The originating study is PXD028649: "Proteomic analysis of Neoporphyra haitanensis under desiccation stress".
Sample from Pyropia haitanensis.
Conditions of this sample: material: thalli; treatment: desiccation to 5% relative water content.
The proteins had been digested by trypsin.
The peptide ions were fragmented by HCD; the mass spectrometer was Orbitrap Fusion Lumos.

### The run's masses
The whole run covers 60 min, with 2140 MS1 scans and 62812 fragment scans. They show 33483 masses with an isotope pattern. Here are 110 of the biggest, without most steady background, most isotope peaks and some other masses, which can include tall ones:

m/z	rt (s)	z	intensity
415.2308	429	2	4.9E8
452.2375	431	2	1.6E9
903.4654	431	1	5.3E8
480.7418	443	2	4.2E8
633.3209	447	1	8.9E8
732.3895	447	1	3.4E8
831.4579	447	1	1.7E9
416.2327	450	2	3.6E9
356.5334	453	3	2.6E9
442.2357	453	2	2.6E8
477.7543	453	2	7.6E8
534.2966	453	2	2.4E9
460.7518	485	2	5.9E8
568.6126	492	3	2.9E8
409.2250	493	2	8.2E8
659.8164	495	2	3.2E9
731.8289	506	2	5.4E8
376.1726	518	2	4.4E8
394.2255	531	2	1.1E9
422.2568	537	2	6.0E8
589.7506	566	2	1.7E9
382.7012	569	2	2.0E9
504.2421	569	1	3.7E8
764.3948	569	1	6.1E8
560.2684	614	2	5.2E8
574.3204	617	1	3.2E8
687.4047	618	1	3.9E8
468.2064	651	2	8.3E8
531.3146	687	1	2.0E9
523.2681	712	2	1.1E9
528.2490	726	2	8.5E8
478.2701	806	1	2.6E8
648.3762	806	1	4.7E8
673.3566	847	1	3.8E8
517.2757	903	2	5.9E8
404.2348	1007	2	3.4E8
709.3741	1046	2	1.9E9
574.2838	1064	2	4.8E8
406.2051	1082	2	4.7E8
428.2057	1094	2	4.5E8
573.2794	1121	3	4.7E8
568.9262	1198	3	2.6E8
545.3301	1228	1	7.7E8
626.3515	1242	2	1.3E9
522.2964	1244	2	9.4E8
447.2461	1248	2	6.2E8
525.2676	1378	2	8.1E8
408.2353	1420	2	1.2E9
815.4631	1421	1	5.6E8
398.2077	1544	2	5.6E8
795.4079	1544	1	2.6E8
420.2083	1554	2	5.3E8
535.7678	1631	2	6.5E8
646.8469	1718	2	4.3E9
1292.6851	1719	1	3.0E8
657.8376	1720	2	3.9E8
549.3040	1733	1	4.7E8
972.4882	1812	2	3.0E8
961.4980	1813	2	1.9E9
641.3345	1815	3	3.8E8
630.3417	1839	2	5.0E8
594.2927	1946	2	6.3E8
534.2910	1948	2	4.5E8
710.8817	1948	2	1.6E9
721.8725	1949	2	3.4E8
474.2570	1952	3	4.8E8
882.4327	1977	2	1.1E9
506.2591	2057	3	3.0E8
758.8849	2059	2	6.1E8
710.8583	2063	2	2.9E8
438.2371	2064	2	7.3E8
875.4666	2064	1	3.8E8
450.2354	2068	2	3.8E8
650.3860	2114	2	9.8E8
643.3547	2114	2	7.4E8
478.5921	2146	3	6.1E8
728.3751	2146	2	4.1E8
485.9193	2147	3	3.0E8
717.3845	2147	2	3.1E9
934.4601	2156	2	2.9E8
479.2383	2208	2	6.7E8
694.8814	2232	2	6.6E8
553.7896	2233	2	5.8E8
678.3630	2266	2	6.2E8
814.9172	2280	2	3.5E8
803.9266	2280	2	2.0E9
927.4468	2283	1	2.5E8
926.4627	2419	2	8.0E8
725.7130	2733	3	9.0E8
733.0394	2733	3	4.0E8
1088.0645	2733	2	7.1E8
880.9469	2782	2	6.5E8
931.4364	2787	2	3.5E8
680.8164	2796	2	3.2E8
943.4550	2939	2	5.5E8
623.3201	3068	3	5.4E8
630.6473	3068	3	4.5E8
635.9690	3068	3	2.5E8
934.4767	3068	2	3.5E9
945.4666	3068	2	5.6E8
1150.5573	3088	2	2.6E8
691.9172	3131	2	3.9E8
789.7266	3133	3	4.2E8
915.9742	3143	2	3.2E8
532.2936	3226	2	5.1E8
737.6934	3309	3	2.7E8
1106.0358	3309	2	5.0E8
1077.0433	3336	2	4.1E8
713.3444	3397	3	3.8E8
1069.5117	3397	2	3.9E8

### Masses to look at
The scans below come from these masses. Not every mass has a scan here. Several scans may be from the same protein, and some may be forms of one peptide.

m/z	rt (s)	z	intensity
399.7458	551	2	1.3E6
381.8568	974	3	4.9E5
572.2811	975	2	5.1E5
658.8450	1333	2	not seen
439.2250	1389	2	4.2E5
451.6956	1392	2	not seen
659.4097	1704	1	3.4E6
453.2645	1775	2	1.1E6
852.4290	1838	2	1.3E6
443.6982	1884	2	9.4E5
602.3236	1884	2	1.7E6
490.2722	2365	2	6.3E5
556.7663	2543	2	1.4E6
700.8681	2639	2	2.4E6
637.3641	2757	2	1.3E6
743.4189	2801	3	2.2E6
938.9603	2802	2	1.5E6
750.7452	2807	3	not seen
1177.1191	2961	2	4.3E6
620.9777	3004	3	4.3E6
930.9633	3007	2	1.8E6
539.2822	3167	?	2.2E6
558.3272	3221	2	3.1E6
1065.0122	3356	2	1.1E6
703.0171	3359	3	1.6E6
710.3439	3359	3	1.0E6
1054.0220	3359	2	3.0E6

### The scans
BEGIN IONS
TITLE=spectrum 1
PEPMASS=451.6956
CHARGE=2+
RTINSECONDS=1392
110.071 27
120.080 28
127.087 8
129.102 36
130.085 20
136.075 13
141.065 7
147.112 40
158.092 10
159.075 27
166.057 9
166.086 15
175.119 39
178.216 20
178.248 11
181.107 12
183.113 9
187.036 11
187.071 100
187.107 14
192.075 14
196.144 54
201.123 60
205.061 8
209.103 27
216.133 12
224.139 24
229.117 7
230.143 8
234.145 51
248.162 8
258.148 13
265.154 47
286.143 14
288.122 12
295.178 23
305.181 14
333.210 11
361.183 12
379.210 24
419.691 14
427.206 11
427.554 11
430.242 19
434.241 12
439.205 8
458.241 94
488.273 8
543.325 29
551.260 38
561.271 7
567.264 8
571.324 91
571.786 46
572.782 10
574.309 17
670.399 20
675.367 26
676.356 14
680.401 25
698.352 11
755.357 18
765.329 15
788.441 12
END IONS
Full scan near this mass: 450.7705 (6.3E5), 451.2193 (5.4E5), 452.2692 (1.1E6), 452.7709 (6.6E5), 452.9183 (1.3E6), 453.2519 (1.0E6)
Best hit: M[+15.9949]GFGDGFR
Match probability: 0.90
From: Uncharacterized protein (I4F81_003449, A0ACC3BTD1, Pyropia yezoensis)
What each peak is:
ion	m/z
y_1	175.119
y_3	379.210
y_5	551.260
y_7	755.357
b_2	205.061
y_1-NH3	158.092
b_2-CH4SO	141.065
F immonium	120.080

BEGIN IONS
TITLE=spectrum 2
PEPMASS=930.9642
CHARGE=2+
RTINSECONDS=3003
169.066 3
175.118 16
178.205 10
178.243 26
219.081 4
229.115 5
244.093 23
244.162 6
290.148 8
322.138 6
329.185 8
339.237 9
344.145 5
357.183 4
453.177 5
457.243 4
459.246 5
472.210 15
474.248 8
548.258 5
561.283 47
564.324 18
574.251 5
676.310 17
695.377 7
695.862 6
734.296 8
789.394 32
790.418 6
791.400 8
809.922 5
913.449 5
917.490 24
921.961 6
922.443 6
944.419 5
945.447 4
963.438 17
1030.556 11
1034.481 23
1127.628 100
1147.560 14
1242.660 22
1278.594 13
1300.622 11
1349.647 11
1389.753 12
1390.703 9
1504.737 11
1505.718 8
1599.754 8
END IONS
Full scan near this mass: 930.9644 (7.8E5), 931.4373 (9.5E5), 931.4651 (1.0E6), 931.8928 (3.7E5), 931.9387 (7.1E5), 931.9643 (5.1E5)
Best hit: AGDLDFDPLKLDSPAMR
Match probability: 0.99
From: Uncharacterized protein (I4F81_008238, A0ACC3C6D4, Pyropia yezoensis)
What each peak is:
ion	m/z
y_1	175.118
y_4	474.248
y_5	561.283
y_6	676.310
y_7	789.394
y_8	917.490
y_8(2+)	459.246
y_9	1030.556
y_10	1127.628
y_10(2+)	564.324
y_11	1242.660
y_12(2+)	695.377
y_13	1504.737
b_3	244.093
b_4	357.183
b_5	472.210
b_7	734.296
b_9	944.419
b_12	1300.622
a_4	329.185
precursor-H2O(2+)	921.961
precursor-NH3(2+)	922.443
int. PLK	339.237
int. DLD	344.145
Likely also present: YVSYAMIAGDSSVLDDR [z=2] - y_2 290.148, y_9 963.438, y_10 1034.481, y_11 1147.560, y_12 1278.594, y_13 1349.647

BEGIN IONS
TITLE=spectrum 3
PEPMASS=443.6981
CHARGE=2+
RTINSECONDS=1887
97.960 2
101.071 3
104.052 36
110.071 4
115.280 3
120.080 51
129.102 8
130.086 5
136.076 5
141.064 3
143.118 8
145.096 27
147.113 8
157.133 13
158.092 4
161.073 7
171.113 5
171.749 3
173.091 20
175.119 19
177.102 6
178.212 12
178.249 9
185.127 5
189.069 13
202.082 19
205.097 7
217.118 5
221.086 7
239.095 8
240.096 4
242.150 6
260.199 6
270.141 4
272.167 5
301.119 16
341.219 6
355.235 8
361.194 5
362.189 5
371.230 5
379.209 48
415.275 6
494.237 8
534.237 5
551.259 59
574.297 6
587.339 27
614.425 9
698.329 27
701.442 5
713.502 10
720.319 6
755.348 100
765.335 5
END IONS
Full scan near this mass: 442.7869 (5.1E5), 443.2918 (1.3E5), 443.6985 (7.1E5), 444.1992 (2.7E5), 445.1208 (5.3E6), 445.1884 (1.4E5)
Compared with scan 1, this peptide measures about 16.00 Da lighter. Recurring here: scan 1's y_1, y_3, y_5 and y_7. Moved by the same mass: that scan's b_2 to 189.069.
Best hit: MGFGDGFR
Match probability: 0.99
From: Uncharacterized protein (I4F81_003449, A0ACC3BTD1, Pyropia yezoensis)
What each peak is:
ion	m/z
y_1	175.119
y_3	379.209
y_4	494.237
y_5	551.259
y_6	698.329
y_7	755.348
b_2	189.069
y_1-NH3	158.092
y_5-NH3	534.237
a_2	161.073
int. GF-CO	177.102
int. GF	205.097
M immonium	104.052
F immonium	120.080

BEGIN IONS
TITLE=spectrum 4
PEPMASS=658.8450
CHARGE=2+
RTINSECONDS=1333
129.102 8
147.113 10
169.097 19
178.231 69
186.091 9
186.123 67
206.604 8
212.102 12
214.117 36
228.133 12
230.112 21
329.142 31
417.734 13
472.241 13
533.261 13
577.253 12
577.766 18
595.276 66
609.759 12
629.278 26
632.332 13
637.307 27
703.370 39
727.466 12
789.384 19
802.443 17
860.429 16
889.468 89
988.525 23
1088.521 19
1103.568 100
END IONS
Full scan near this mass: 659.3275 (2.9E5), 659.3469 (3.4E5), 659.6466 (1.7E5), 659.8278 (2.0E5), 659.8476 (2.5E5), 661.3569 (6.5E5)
Best hit: NVDVSVAVQTER
Match probability: 0.99
From: Uncharacterized protein (I4F81_003461, A0ACC3BSN0, Pyropia yezoensis)
What each peak is:
ion	m/z
y_4	533.261
y_5	632.332
y_6	703.370
y_7	802.443
y_8	889.468
y_9	988.525
y_10	1103.568
b_2	214.117
b_3	329.142
a_2	186.123
int. QT-H2O	212.102
int. VQ	228.133
int. QT	230.112

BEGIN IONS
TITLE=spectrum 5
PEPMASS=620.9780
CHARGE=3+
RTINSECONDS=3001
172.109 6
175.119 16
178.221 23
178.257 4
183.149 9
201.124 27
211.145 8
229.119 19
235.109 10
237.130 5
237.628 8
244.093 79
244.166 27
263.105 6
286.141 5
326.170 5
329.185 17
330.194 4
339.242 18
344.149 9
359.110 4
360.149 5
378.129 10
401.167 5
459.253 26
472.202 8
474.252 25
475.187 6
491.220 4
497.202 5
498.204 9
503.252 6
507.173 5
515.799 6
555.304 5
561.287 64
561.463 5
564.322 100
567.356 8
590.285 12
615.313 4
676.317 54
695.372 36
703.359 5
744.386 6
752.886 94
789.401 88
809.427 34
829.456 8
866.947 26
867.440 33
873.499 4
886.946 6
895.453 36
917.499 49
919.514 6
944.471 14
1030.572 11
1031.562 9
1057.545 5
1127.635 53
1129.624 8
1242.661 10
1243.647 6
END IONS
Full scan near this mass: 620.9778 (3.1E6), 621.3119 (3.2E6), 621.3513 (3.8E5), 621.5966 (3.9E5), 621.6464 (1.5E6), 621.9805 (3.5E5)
The same neutral mass as scan 2, in a different charge state and at about the same time. The peaks in common include that scan's y_7, y_8, y_8(2+), y_9, y_10, y_10(2+), y_11 and y_12(2+).
Best hit: AGDLDFDPLKLDSPAMR
Match probability: 0.99
From: Uncharacterized protein (I4F81_008238, A0ACC3C6D4, Pyropia yezoensis)
What each peak is:
ion	m/z
y_1	175.119
y_4	474.252
y_4(2+)	237.628
y_5	561.287
y_6	676.317
y_7	789.401
y_8	917.499
y_8(2+)	459.253
y_9	1030.572
y_9(2+)	515.799
y_10	1127.635
y_10(2+)	564.322
y_11	1242.661
y_12(2+)	695.372
y_13(2+)	752.886
y_14(2+)	809.427
y_15(2+)	866.947
y_16(2+)	895.453
b_3	244.093
b_5	472.202
y_4-NH3(2+)	229.119
y_16-NH3(2+)	886.946
precursor-NH3(3+)	615.313
int. PL	211.145
int. DF-CO	235.109
int. DF	263.105
int. GDL	286.141
int. PLK	339.242
int. DLD	344.149
int. DFDP	475.187
int. DLDF	491.220
int. PLKLD	567.356
y_15(2+)+i	867.440

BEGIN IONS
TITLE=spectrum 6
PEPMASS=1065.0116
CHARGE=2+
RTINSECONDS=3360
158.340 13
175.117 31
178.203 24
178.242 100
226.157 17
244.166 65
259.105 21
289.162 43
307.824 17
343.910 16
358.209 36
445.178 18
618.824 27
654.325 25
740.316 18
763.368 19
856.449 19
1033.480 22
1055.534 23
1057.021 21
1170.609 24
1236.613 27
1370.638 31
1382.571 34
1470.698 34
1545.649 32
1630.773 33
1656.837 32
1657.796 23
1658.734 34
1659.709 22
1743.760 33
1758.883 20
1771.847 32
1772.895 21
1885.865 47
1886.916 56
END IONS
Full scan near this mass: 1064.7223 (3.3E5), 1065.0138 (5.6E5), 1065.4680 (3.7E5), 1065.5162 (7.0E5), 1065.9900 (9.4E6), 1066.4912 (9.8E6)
Best hit: NSGITWGEDTLGEYLINPK with a sodium ion in place of a proton (+21.982 Da); the site is not settled
Match probability: 0.40
From: Uncharacterized protein (I4F81_006421, A0ACC3C139, Pyropia yezoensis), if the peptide is right
What each peak is:
ion	m/z
y_2	244.166
y_3	358.209
y_13	1470.698
b_3	259.105
b_14	1545.649
b_15	1658.734
b_17	1885.865
y_2-H2O	226.157

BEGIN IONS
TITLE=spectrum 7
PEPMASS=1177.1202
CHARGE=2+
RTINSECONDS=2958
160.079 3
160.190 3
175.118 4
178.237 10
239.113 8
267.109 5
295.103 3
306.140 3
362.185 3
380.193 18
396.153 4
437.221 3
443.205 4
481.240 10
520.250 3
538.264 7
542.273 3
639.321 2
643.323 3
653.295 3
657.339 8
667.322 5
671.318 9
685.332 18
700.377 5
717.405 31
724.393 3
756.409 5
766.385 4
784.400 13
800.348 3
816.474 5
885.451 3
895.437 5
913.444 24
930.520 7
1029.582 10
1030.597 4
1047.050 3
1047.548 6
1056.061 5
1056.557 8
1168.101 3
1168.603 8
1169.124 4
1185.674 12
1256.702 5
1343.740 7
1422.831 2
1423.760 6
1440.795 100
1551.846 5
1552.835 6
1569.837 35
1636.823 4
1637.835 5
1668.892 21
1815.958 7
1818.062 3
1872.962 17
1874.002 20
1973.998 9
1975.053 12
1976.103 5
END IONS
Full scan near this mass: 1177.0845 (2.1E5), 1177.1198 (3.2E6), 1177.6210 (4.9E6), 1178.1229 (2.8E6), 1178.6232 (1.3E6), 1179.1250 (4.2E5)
Best hit: unassigned

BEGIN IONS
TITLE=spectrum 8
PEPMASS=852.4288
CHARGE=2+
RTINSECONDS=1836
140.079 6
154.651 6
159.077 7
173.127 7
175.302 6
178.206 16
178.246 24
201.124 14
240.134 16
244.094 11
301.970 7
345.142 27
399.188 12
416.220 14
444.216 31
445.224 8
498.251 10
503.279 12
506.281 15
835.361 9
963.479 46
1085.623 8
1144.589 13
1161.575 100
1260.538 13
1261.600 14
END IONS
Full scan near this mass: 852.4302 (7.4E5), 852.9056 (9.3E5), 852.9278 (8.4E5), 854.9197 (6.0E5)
Best hit: VTGADVPTPYAENLEK
Match probability: 0.90
From: Uncharacterized protein (I4F81_003483, A0ACC3BSL0, Pyropia yezoensis)
What each peak is:
ion	m/z
y_4	503.279
y_8	963.479
y_10	1161.575
b_2	201.124
b_5	444.216
b_3-H2O	240.134
a_2	173.127
int. TG	159.077
int. EN	244.094
int. TGAD	345.142

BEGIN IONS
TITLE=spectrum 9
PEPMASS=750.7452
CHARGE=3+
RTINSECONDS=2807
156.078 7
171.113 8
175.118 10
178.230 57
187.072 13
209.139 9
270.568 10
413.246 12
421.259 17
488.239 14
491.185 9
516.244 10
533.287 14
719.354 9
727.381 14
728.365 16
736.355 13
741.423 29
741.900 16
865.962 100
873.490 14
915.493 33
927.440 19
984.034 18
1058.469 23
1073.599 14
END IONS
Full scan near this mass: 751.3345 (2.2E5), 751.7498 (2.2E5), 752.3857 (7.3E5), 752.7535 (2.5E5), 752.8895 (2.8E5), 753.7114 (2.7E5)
Best hit: VALHVPTQQPTAEEIVIGAVR plus a sodium ion in place of a proton (+21.982 Da), site not determined
Match probability: 0.40
From: Uncharacterized protein (I4F81_003449, A0ACC3BTD1, Pyropia yezoensis), if the peptide is right
What each peak is:
ion	m/z
y_1	175.118
y_16(2+)	865.962
y_17(2+)	915.493
y_18(2+)	984.034
b_2	171.113
b_4	421.259

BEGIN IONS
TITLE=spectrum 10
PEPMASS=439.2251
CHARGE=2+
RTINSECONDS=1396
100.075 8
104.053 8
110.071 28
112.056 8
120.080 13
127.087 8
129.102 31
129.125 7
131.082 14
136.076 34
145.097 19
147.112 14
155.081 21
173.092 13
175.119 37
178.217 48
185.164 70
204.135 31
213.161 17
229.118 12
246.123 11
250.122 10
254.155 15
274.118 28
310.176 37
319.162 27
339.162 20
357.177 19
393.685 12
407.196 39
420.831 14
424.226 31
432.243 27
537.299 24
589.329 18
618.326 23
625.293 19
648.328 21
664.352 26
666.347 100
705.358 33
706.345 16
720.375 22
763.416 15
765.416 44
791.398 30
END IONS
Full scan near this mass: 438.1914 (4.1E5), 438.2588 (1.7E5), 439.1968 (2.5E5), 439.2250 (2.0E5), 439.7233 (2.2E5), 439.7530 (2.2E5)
Best hit: ATSWLDGK
Match probability: 0.95
From: Uncharacterized protein (I4F81_002302, A0ACC3BQ15, Pyropia yezoensis)
What each peak is:
ion	m/z
y_1	147.112
y_2	204.135
y_3	319.162
y_4	432.243
y_5	618.326
y_6	705.358
b_2	173.092
y_1-H2O	129.102
b_2-H2O	155.081
a_2	145.097

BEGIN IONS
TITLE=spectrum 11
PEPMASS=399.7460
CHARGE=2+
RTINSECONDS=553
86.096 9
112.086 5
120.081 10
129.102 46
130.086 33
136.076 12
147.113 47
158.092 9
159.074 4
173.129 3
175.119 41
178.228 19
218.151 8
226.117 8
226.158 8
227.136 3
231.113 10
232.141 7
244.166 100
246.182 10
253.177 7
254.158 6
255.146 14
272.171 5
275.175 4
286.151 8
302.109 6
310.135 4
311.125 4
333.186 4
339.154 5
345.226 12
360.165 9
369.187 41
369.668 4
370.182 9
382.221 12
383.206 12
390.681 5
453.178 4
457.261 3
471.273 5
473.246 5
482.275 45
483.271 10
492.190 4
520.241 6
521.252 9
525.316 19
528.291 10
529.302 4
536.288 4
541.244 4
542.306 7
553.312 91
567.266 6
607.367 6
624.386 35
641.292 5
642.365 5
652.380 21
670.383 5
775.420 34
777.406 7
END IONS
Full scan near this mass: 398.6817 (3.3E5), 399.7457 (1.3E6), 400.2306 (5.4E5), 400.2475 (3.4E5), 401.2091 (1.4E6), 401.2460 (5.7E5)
Best hit: no reliable match

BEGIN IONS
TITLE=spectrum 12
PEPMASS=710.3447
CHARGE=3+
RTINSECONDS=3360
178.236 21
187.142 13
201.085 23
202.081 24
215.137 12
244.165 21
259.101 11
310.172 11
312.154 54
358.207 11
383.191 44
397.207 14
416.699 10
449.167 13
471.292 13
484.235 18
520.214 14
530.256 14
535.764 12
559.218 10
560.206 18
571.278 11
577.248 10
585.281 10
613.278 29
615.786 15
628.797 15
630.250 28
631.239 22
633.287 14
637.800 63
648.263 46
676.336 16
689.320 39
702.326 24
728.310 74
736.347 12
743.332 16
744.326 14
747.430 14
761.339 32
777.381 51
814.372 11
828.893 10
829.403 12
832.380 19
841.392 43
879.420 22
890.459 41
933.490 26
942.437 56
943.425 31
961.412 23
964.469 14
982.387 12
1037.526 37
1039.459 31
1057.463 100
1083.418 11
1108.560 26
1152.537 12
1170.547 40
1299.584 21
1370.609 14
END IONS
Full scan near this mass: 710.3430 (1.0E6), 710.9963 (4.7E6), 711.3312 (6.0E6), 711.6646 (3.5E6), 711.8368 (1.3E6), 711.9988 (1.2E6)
Best hit: NSGITWGEDTLGEYLINPK and a sodium ion in place of a proton (+21.982 Da), position not fixed by the fragments
Match probability: 0.40
From: Uncharacterized protein (I4F81_006421, A0ACC3C139, Pyropia yezoensis), if the peptide is right
What each peak is:
ion	m/z
y_2	244.165
y_3	358.207
y_4	471.292
y_6	747.430
y_8	933.490
y_14(2+)	828.893
y_15(2+)	879.420
y_17(2+)	964.469
b_2	202.081
b_3	259.101
b_9	982.387
b_10	1083.418

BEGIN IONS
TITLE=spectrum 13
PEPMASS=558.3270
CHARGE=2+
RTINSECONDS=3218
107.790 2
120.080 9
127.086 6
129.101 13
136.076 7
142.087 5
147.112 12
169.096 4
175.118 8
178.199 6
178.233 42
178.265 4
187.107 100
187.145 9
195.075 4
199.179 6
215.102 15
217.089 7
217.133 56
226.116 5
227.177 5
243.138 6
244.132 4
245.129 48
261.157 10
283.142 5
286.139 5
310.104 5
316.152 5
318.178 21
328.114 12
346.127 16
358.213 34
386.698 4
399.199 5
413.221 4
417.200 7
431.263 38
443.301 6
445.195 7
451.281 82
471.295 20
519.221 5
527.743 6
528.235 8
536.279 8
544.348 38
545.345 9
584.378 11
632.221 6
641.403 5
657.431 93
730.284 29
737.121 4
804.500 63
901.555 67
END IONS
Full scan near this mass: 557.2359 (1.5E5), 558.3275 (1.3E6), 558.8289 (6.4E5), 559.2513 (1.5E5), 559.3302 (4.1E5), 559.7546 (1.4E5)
Best hit: DVPFLILGNK
Match probability: 0.99
From: Uncharacterized protein (I4F81_003449, A0ACC3BTD1, Pyropia yezoensis)
What each peak is:
ion	m/z
y_1	147.112
y_2	261.157
y_3	318.178
y_4	431.263
y_5	544.348
y_6	657.431
y_7	804.500
y_8	901.555
y_8(2+)	451.281
b_2	215.102
y_1-H2O	129.101
y_2-NH3	244.132
a_2	187.107
int. PF-CO	217.133
int. LI	227.177
int. PF	245.129
int. PFL	358.213
int. PFLI	471.295
int. PFLIL	584.378
int. PFLILG	641.403
F immonium	120.080

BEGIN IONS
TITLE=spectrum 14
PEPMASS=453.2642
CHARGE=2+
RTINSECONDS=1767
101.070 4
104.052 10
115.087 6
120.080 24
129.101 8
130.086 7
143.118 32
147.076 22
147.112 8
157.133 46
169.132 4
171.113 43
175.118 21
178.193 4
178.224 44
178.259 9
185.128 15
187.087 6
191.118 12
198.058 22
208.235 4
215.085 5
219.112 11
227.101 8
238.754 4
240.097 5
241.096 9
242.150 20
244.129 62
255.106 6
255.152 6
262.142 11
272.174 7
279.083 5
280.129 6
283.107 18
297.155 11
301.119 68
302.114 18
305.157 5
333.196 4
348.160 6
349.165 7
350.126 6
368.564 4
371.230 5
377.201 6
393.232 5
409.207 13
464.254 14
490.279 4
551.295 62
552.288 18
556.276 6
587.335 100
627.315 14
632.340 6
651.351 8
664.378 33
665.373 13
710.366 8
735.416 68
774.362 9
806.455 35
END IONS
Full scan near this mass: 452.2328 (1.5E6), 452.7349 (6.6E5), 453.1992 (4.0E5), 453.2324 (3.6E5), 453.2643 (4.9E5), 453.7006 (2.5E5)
Best hit: VAALSAAFR
Match probability: 0.99
From: Uncharacterized protein (I4F81_002395, A0ACC3BPB0, Pyropia yezoensis)
What each peak is:
ion	m/z
y_1	175.118
y_3	393.232
y_4	464.254
y_5	551.295
y_6	664.378
y_7	735.416
y_8	806.455
b_2	171.113
b_3	242.150
y_2-NH3	305.157
a_2	143.118
F immonium	120.080

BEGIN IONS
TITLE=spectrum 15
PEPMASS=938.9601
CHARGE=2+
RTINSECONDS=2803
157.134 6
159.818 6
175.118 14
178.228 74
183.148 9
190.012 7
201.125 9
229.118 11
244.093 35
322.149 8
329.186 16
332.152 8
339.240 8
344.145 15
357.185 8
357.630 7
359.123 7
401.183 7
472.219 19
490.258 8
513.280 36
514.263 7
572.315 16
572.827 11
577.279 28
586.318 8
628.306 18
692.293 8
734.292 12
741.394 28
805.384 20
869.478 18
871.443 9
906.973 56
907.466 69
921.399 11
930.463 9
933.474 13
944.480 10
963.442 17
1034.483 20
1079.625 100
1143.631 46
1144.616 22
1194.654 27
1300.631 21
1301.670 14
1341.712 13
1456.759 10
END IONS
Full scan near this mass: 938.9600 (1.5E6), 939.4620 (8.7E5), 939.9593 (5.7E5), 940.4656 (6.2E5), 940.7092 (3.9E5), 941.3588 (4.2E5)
Relative to scan 2, the neutral mass is about 15.99 Da heavier. The peaks in common include that scan's b_3, b_7, b_12 and y_1. Shifted by that mass: scan 2's y_5 to 577.279, y_6 to 692.293, y_7 to 805.384, y_8 to 933.474, y_10 to 1143.631.
Best hit: AGDLDFDPLKLDSPAM[+15.9949]R
Match probability: 0.99
From: Uncharacterized protein (I4F81_008238, A0ACC3C6D4, Pyropia yezoensis)
What each peak is:
ion	m/z
y_1	175.118
y_2	322.149
y_5	577.279
y_6	692.293
y_7	805.384
y_8	933.474
y_10	1143.631
y_10(2+)	572.315
b_3	244.093
b_7	734.292
b_12	1300.631
y_5-CH4SO	513.280
y_6-CH4SO	628.306
y_8-CH4SO	869.478
y_12-CH4SO	1341.712
precursor-NH3(2+)	930.463
int. PLK	339.240
int. DLD	344.145

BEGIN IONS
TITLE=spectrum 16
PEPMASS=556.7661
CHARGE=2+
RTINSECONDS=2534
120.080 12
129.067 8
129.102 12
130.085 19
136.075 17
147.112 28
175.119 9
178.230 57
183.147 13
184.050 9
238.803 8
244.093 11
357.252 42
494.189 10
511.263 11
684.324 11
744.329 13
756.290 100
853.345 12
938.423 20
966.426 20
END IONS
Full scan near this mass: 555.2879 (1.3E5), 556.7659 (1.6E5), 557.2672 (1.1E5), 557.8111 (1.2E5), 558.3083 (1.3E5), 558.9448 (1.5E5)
Best hit: AGDLDFDPLK + a sodium ion in place of a proton (+21.982 Da) (site open)
Match probability: 0.90
From: Uncharacterized protein (I4F81_008238, A0ACC3C6D4, Pyropia yezoensis)
What each peak is:
ion	m/z
y_1	147.112
y_3	357.252
b_2	129.067
b_3	244.093
b_5	494.189
b_7	756.290
b_8	853.345
b_9	966.426
y_1-H2O	129.102
y_1-NH3	130.085
F immonium	120.080

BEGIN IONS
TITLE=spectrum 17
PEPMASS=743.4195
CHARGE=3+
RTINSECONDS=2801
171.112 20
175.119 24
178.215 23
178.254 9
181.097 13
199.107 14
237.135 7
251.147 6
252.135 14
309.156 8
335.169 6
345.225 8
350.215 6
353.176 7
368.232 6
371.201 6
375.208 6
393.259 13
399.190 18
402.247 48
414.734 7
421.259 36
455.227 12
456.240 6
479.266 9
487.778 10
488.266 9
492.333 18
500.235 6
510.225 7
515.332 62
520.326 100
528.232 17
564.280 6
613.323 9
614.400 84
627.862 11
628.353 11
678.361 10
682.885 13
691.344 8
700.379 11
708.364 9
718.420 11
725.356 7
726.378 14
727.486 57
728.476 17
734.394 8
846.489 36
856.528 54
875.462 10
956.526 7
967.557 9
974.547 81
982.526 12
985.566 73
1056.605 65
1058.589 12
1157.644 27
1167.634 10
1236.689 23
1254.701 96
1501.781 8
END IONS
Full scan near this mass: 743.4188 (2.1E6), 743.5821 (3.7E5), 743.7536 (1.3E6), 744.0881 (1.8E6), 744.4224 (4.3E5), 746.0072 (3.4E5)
Best hit: VALHVPTQQPTAEEIVIGAVR
Match probability: 0.99
From: Uncharacterized protein (I4F81_003449, A0ACC3BTD1, Pyropia yezoensis)
What each peak is:
ion	m/z
y_1	175.119
y_3	345.225
y_4	402.247
y_5	515.332
y_6	614.400
y_7	727.486
y_8	856.528
y_9	985.566
y_10	1056.605
y_11	1157.644
y_12	1254.701
y_12(2+)	627.862
b_2	171.112
b_4	421.259
b_5	520.326
b_7	718.420
b_8	846.489
b_9	974.547
b_9(2+)	487.778
b_14	1501.781
y_9-H2O	967.557
y_12-H2O	1236.689
y_13-H2O(2+)	682.885
b_8-H2O(2+)	414.734
b_9-H2O	956.526
b_9-NH3(2+)	479.266
b_13-NH3(2+)	678.361
a_5	492.333
int. PT-H2O	181.097
int. PT	199.107
int. HV	237.135
int. PTAE	399.190
int. PTQQ	455.227
int. PTAEE	528.232

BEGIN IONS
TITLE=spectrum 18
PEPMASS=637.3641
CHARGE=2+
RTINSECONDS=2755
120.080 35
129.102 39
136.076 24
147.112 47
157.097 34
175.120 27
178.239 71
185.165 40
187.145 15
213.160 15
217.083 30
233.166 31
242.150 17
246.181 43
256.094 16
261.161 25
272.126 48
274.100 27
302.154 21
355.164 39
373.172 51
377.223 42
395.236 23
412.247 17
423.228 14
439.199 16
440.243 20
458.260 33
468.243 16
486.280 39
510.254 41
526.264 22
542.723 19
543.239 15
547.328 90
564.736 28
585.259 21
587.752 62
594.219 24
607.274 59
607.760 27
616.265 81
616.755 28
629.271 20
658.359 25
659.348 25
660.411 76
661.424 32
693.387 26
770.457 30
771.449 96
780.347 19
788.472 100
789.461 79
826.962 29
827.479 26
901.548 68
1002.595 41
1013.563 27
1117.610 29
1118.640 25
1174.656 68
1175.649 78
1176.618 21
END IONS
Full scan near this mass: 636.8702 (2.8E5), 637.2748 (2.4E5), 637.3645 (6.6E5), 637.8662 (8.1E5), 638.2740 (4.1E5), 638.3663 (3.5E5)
Best hit: VGDTIQLGLMVK
Match probability: 0.99
From: Large ribosomal subunit protein bL19c (rpl19, M9PQQ4, Pyropia haitanensis)
What each peak is:
ion	m/z
y_1	147.112
y_2	246.181
y_3	377.223
y_5	547.328
y_6	660.411
y_7	788.472
y_8	901.548
y_9	1002.595
y_10	1117.610
y_11	1174.656
b_2	157.097
b_3	272.126
b_4	373.172
y_7-NH3	771.449
b_4-H2O	355.164
b_5-H2O	468.243
a_2	129.102
int. GLM	302.154
y_11+i	1175.649

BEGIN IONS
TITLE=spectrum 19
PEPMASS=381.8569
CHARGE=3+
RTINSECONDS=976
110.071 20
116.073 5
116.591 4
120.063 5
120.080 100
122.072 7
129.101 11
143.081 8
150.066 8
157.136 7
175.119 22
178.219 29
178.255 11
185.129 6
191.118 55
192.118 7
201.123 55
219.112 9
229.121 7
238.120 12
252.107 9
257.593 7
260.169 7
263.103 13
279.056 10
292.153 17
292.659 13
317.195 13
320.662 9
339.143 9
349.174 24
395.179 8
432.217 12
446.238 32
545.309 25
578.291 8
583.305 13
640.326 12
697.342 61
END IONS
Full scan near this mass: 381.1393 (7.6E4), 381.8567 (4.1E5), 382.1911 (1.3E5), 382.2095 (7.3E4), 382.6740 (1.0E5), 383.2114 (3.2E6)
Best hit: AFDLGGHEAAR
Match probability: 0.99
From: Uncharacterized protein (I4F81_003449, A0ACC3BTD1, Pyropia yezoensis)
What each peak is:
ion	m/z
y_1	175.119
y_3	317.195
y_4	446.238
y_5	583.305
y_5(2+)	292.153
y_6	640.326
y_6(2+)	320.662
y_7	697.342
y_7(2+)	349.174
b_2	219.112
a_2	191.118
int. AA	143.081
int. DL-CO	201.123
int. DL	229.121
int. FD	263.103
H immonium	110.071
F immonium	120.080

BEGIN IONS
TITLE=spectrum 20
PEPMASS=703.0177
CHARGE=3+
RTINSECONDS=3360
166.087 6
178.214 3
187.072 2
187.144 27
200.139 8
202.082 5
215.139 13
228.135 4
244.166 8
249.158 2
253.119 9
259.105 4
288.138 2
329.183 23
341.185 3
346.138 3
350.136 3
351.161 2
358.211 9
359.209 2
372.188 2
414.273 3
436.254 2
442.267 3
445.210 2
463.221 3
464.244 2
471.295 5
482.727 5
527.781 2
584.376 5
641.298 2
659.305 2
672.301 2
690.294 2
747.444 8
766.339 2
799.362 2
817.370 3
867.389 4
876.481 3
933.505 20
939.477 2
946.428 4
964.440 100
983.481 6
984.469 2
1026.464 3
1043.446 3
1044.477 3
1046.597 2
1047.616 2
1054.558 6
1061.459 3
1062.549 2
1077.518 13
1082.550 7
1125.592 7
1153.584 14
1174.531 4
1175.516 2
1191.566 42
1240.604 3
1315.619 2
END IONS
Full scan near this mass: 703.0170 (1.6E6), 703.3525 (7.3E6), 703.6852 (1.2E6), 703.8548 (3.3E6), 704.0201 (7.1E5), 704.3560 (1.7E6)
Best hit: NSGITWGEDTLGEYLINPK
Match probability: 0.99
From: Uncharacterized protein (I4F81_006421, A0ACC3C139, Pyropia yezoensis)
What each peak is:
ion	m/z
y_2	244.166
y_3	358.211
y_4	471.295
y_5	584.376
y_6	747.444
y_7	876.481
y_8	933.505
y_9	1046.597
b_2	202.082
b_3	259.105
b_4	372.188
b_6	659.305
b_10	1061.459
b_11	1174.531
y_3-NH3	341.185
b_6-H2O	641.298
b_10-H2O	1043.446

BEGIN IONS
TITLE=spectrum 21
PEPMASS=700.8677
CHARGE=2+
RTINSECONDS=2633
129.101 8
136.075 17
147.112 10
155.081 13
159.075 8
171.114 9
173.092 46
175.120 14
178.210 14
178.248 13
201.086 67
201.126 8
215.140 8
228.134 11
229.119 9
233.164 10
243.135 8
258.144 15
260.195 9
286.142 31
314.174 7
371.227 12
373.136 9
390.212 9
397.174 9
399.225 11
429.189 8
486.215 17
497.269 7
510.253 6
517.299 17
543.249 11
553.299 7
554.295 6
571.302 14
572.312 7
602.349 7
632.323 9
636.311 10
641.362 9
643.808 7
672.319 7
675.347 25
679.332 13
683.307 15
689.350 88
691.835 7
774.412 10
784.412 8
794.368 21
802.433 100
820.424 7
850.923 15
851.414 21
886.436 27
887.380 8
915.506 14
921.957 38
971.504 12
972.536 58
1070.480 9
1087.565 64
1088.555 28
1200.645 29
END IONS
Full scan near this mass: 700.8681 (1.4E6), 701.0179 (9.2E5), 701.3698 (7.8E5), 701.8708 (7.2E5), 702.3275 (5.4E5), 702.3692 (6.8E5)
Best hit: AELDGLLGDEQLK
Match probability: 0.99
From: Uncharacterized protein (I4F81_003449, A0ACC3BTD1, Pyropia yezoensis)
What each peak is:
ion	m/z
y_1	147.112
y_2	260.195
y_4	517.299
y_5	632.323
y_6	689.350
y_7	802.433
y_8	915.506
y_9	972.536
y_10	1087.565
y_11	1200.645
b_2	201.086
b_3	314.174
b_4	429.189
b_5	486.215
y_1-H2O	129.101
y_3-NH3	371.227
y_6-NH3	672.319
y_7-H2O	784.412
a_2	173.092
int. GL	171.114
int. EL-CO	215.140
int. LD	229.119
int. EL	243.135
int. LDG	286.142
int. DEQ	373.136
int. LDGL	399.225

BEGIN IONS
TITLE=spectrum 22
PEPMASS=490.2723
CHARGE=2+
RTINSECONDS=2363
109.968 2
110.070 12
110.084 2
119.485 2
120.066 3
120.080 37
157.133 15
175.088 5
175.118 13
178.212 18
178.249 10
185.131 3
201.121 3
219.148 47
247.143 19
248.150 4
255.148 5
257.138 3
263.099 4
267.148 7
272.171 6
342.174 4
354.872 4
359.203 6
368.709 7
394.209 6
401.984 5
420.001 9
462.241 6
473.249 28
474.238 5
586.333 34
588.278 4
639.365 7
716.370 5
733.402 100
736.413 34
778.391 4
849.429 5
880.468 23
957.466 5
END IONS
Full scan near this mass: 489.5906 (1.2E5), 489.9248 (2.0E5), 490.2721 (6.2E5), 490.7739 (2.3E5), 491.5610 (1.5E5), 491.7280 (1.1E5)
Best hit: VFFLNSPR
Match probability: 0.99
From: Large ribosomal subunit protein bL19c (rpl19, M9PQQ4, Pyropia haitanensis)
What each peak is:
ion	m/z
y_1	175.118
y_2	272.171
y_3	359.203
y_4	473.249
y_5	586.333
y_6	733.402
y_7	880.468
b_2	247.143
b_3	394.209
y_2-NH3	255.148
y_3-NH3	342.174
y_6-NH3	716.370
a_2	219.148
F immonium	120.080

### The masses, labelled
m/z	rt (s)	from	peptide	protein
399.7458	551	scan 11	no label	-
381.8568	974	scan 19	AFDLGGHEAAR	Uncharacterized protein (A0ACC3BTD1)
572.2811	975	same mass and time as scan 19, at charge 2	AFDLGGHEAAR	Uncharacterized protein (A0ACC3BTD1)
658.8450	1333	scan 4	NVDVSVAVQTER	Uncharacterized protein (A0ACC3BSN0)
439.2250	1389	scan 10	ATSWLDGK	Uncharacterized protein (A0ACC3BQ15)
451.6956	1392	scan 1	M[+15.9949]GFGDGFR	Uncharacterized protein (A0ACC3BTD1)
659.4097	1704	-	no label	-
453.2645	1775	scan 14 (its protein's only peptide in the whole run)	VAALSAAFR	Uncharacterized protein (A0ACC3BPB0) (rests on one peptide)
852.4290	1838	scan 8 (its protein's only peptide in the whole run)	VTGADVPTPYAENLEK	Uncharacterized protein (A0ACC3BSL0) (rests on one peptide)
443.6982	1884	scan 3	MGFGDGFR	Uncharacterized protein (A0ACC3BTD1)
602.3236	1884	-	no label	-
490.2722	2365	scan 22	VFFLNSPR	rpl19
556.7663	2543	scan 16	AGDLDFDPLK, carrying a sodium ion in place of a proton (+21.982 Da) at an undetermined site	Uncharacterized protein (A0ACC3C6D4)
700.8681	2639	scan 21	AELDGLLGDEQLK	Uncharacterized protein (A0ACC3BTD1)
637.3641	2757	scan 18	VGDTIQLGLMVK	rpl19
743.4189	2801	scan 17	VALHVPTQQPTAEEIVIGAVR	Uncharacterized protein (A0ACC3BTD1)
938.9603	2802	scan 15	AGDLDFDPLKLDSPAM[+15.9949]R	Uncharacterized protein (A0ACC3C6D4)
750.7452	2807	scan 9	VALHVPTQQPTAEEIVIGAVR plus a sodium ion in place of a proton (+21.982 Da), site not determined (only a guess)	Uncharacterized protein (A0ACC3BTD1), if the peptide is right
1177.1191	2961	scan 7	no label	-
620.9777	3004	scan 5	AGDLDFDPLKLDSPAMR	Uncharacterized protein (A0ACC3C6D4)
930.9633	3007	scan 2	AGDLDFDPLKLDSPAMR	Uncharacterized protein (A0ACC3C6D4)
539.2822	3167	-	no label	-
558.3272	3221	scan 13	DVPFLILGNK	Uncharacterized protein (A0ACC3BTD1)
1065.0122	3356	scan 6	NSGITWGEDTLGEYLINPK and a sodium ion in place of a proton (+21.982 Da), position not fixed by the fragments (only a guess)	Uncharacterized protein (A0ACC3C139), if the peptide is right
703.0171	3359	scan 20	NSGITWGEDTLGEYLINPK	Uncharacterized protein (A0ACC3C139)
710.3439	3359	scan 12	NSGITWGEDTLGEYLINPK plus a sodium ion in place of a proton (+21.982 Da), site not determined (only a guess)	Uncharacterized protein (A0ACC3C139), if the peptide is right
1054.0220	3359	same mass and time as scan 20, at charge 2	NSGITWGEDTLGEYLINPK	Uncharacterized protein (A0ACC3C139)

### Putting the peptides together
- Scans 1, 3, 13, 17, 19 and 21: 5 peptides of Uncharacterized protein (I4F81_003449, A0ACC3BTD1, Pyropia yezoensis). These scans cover residues 43-63, 66-76, 106-128 and 175-182 of its 189 residues. Scan 9 may belong here too.
- Scans 2, 5, 15 and 16: 2 peptides of Uncharacterized protein (I4F81_008238, A0ACC3C6D4, Pyropia yezoensis). These scans cover residues 195-211 of its 247 residues.
- Scans 18 and 22: 2 peptides of Large ribosomal subunit protein bL19c (rpl19, M9PQQ4, Pyropia haitanensis). These scans cover residues 29-40 and 81-88 of its 123 residues.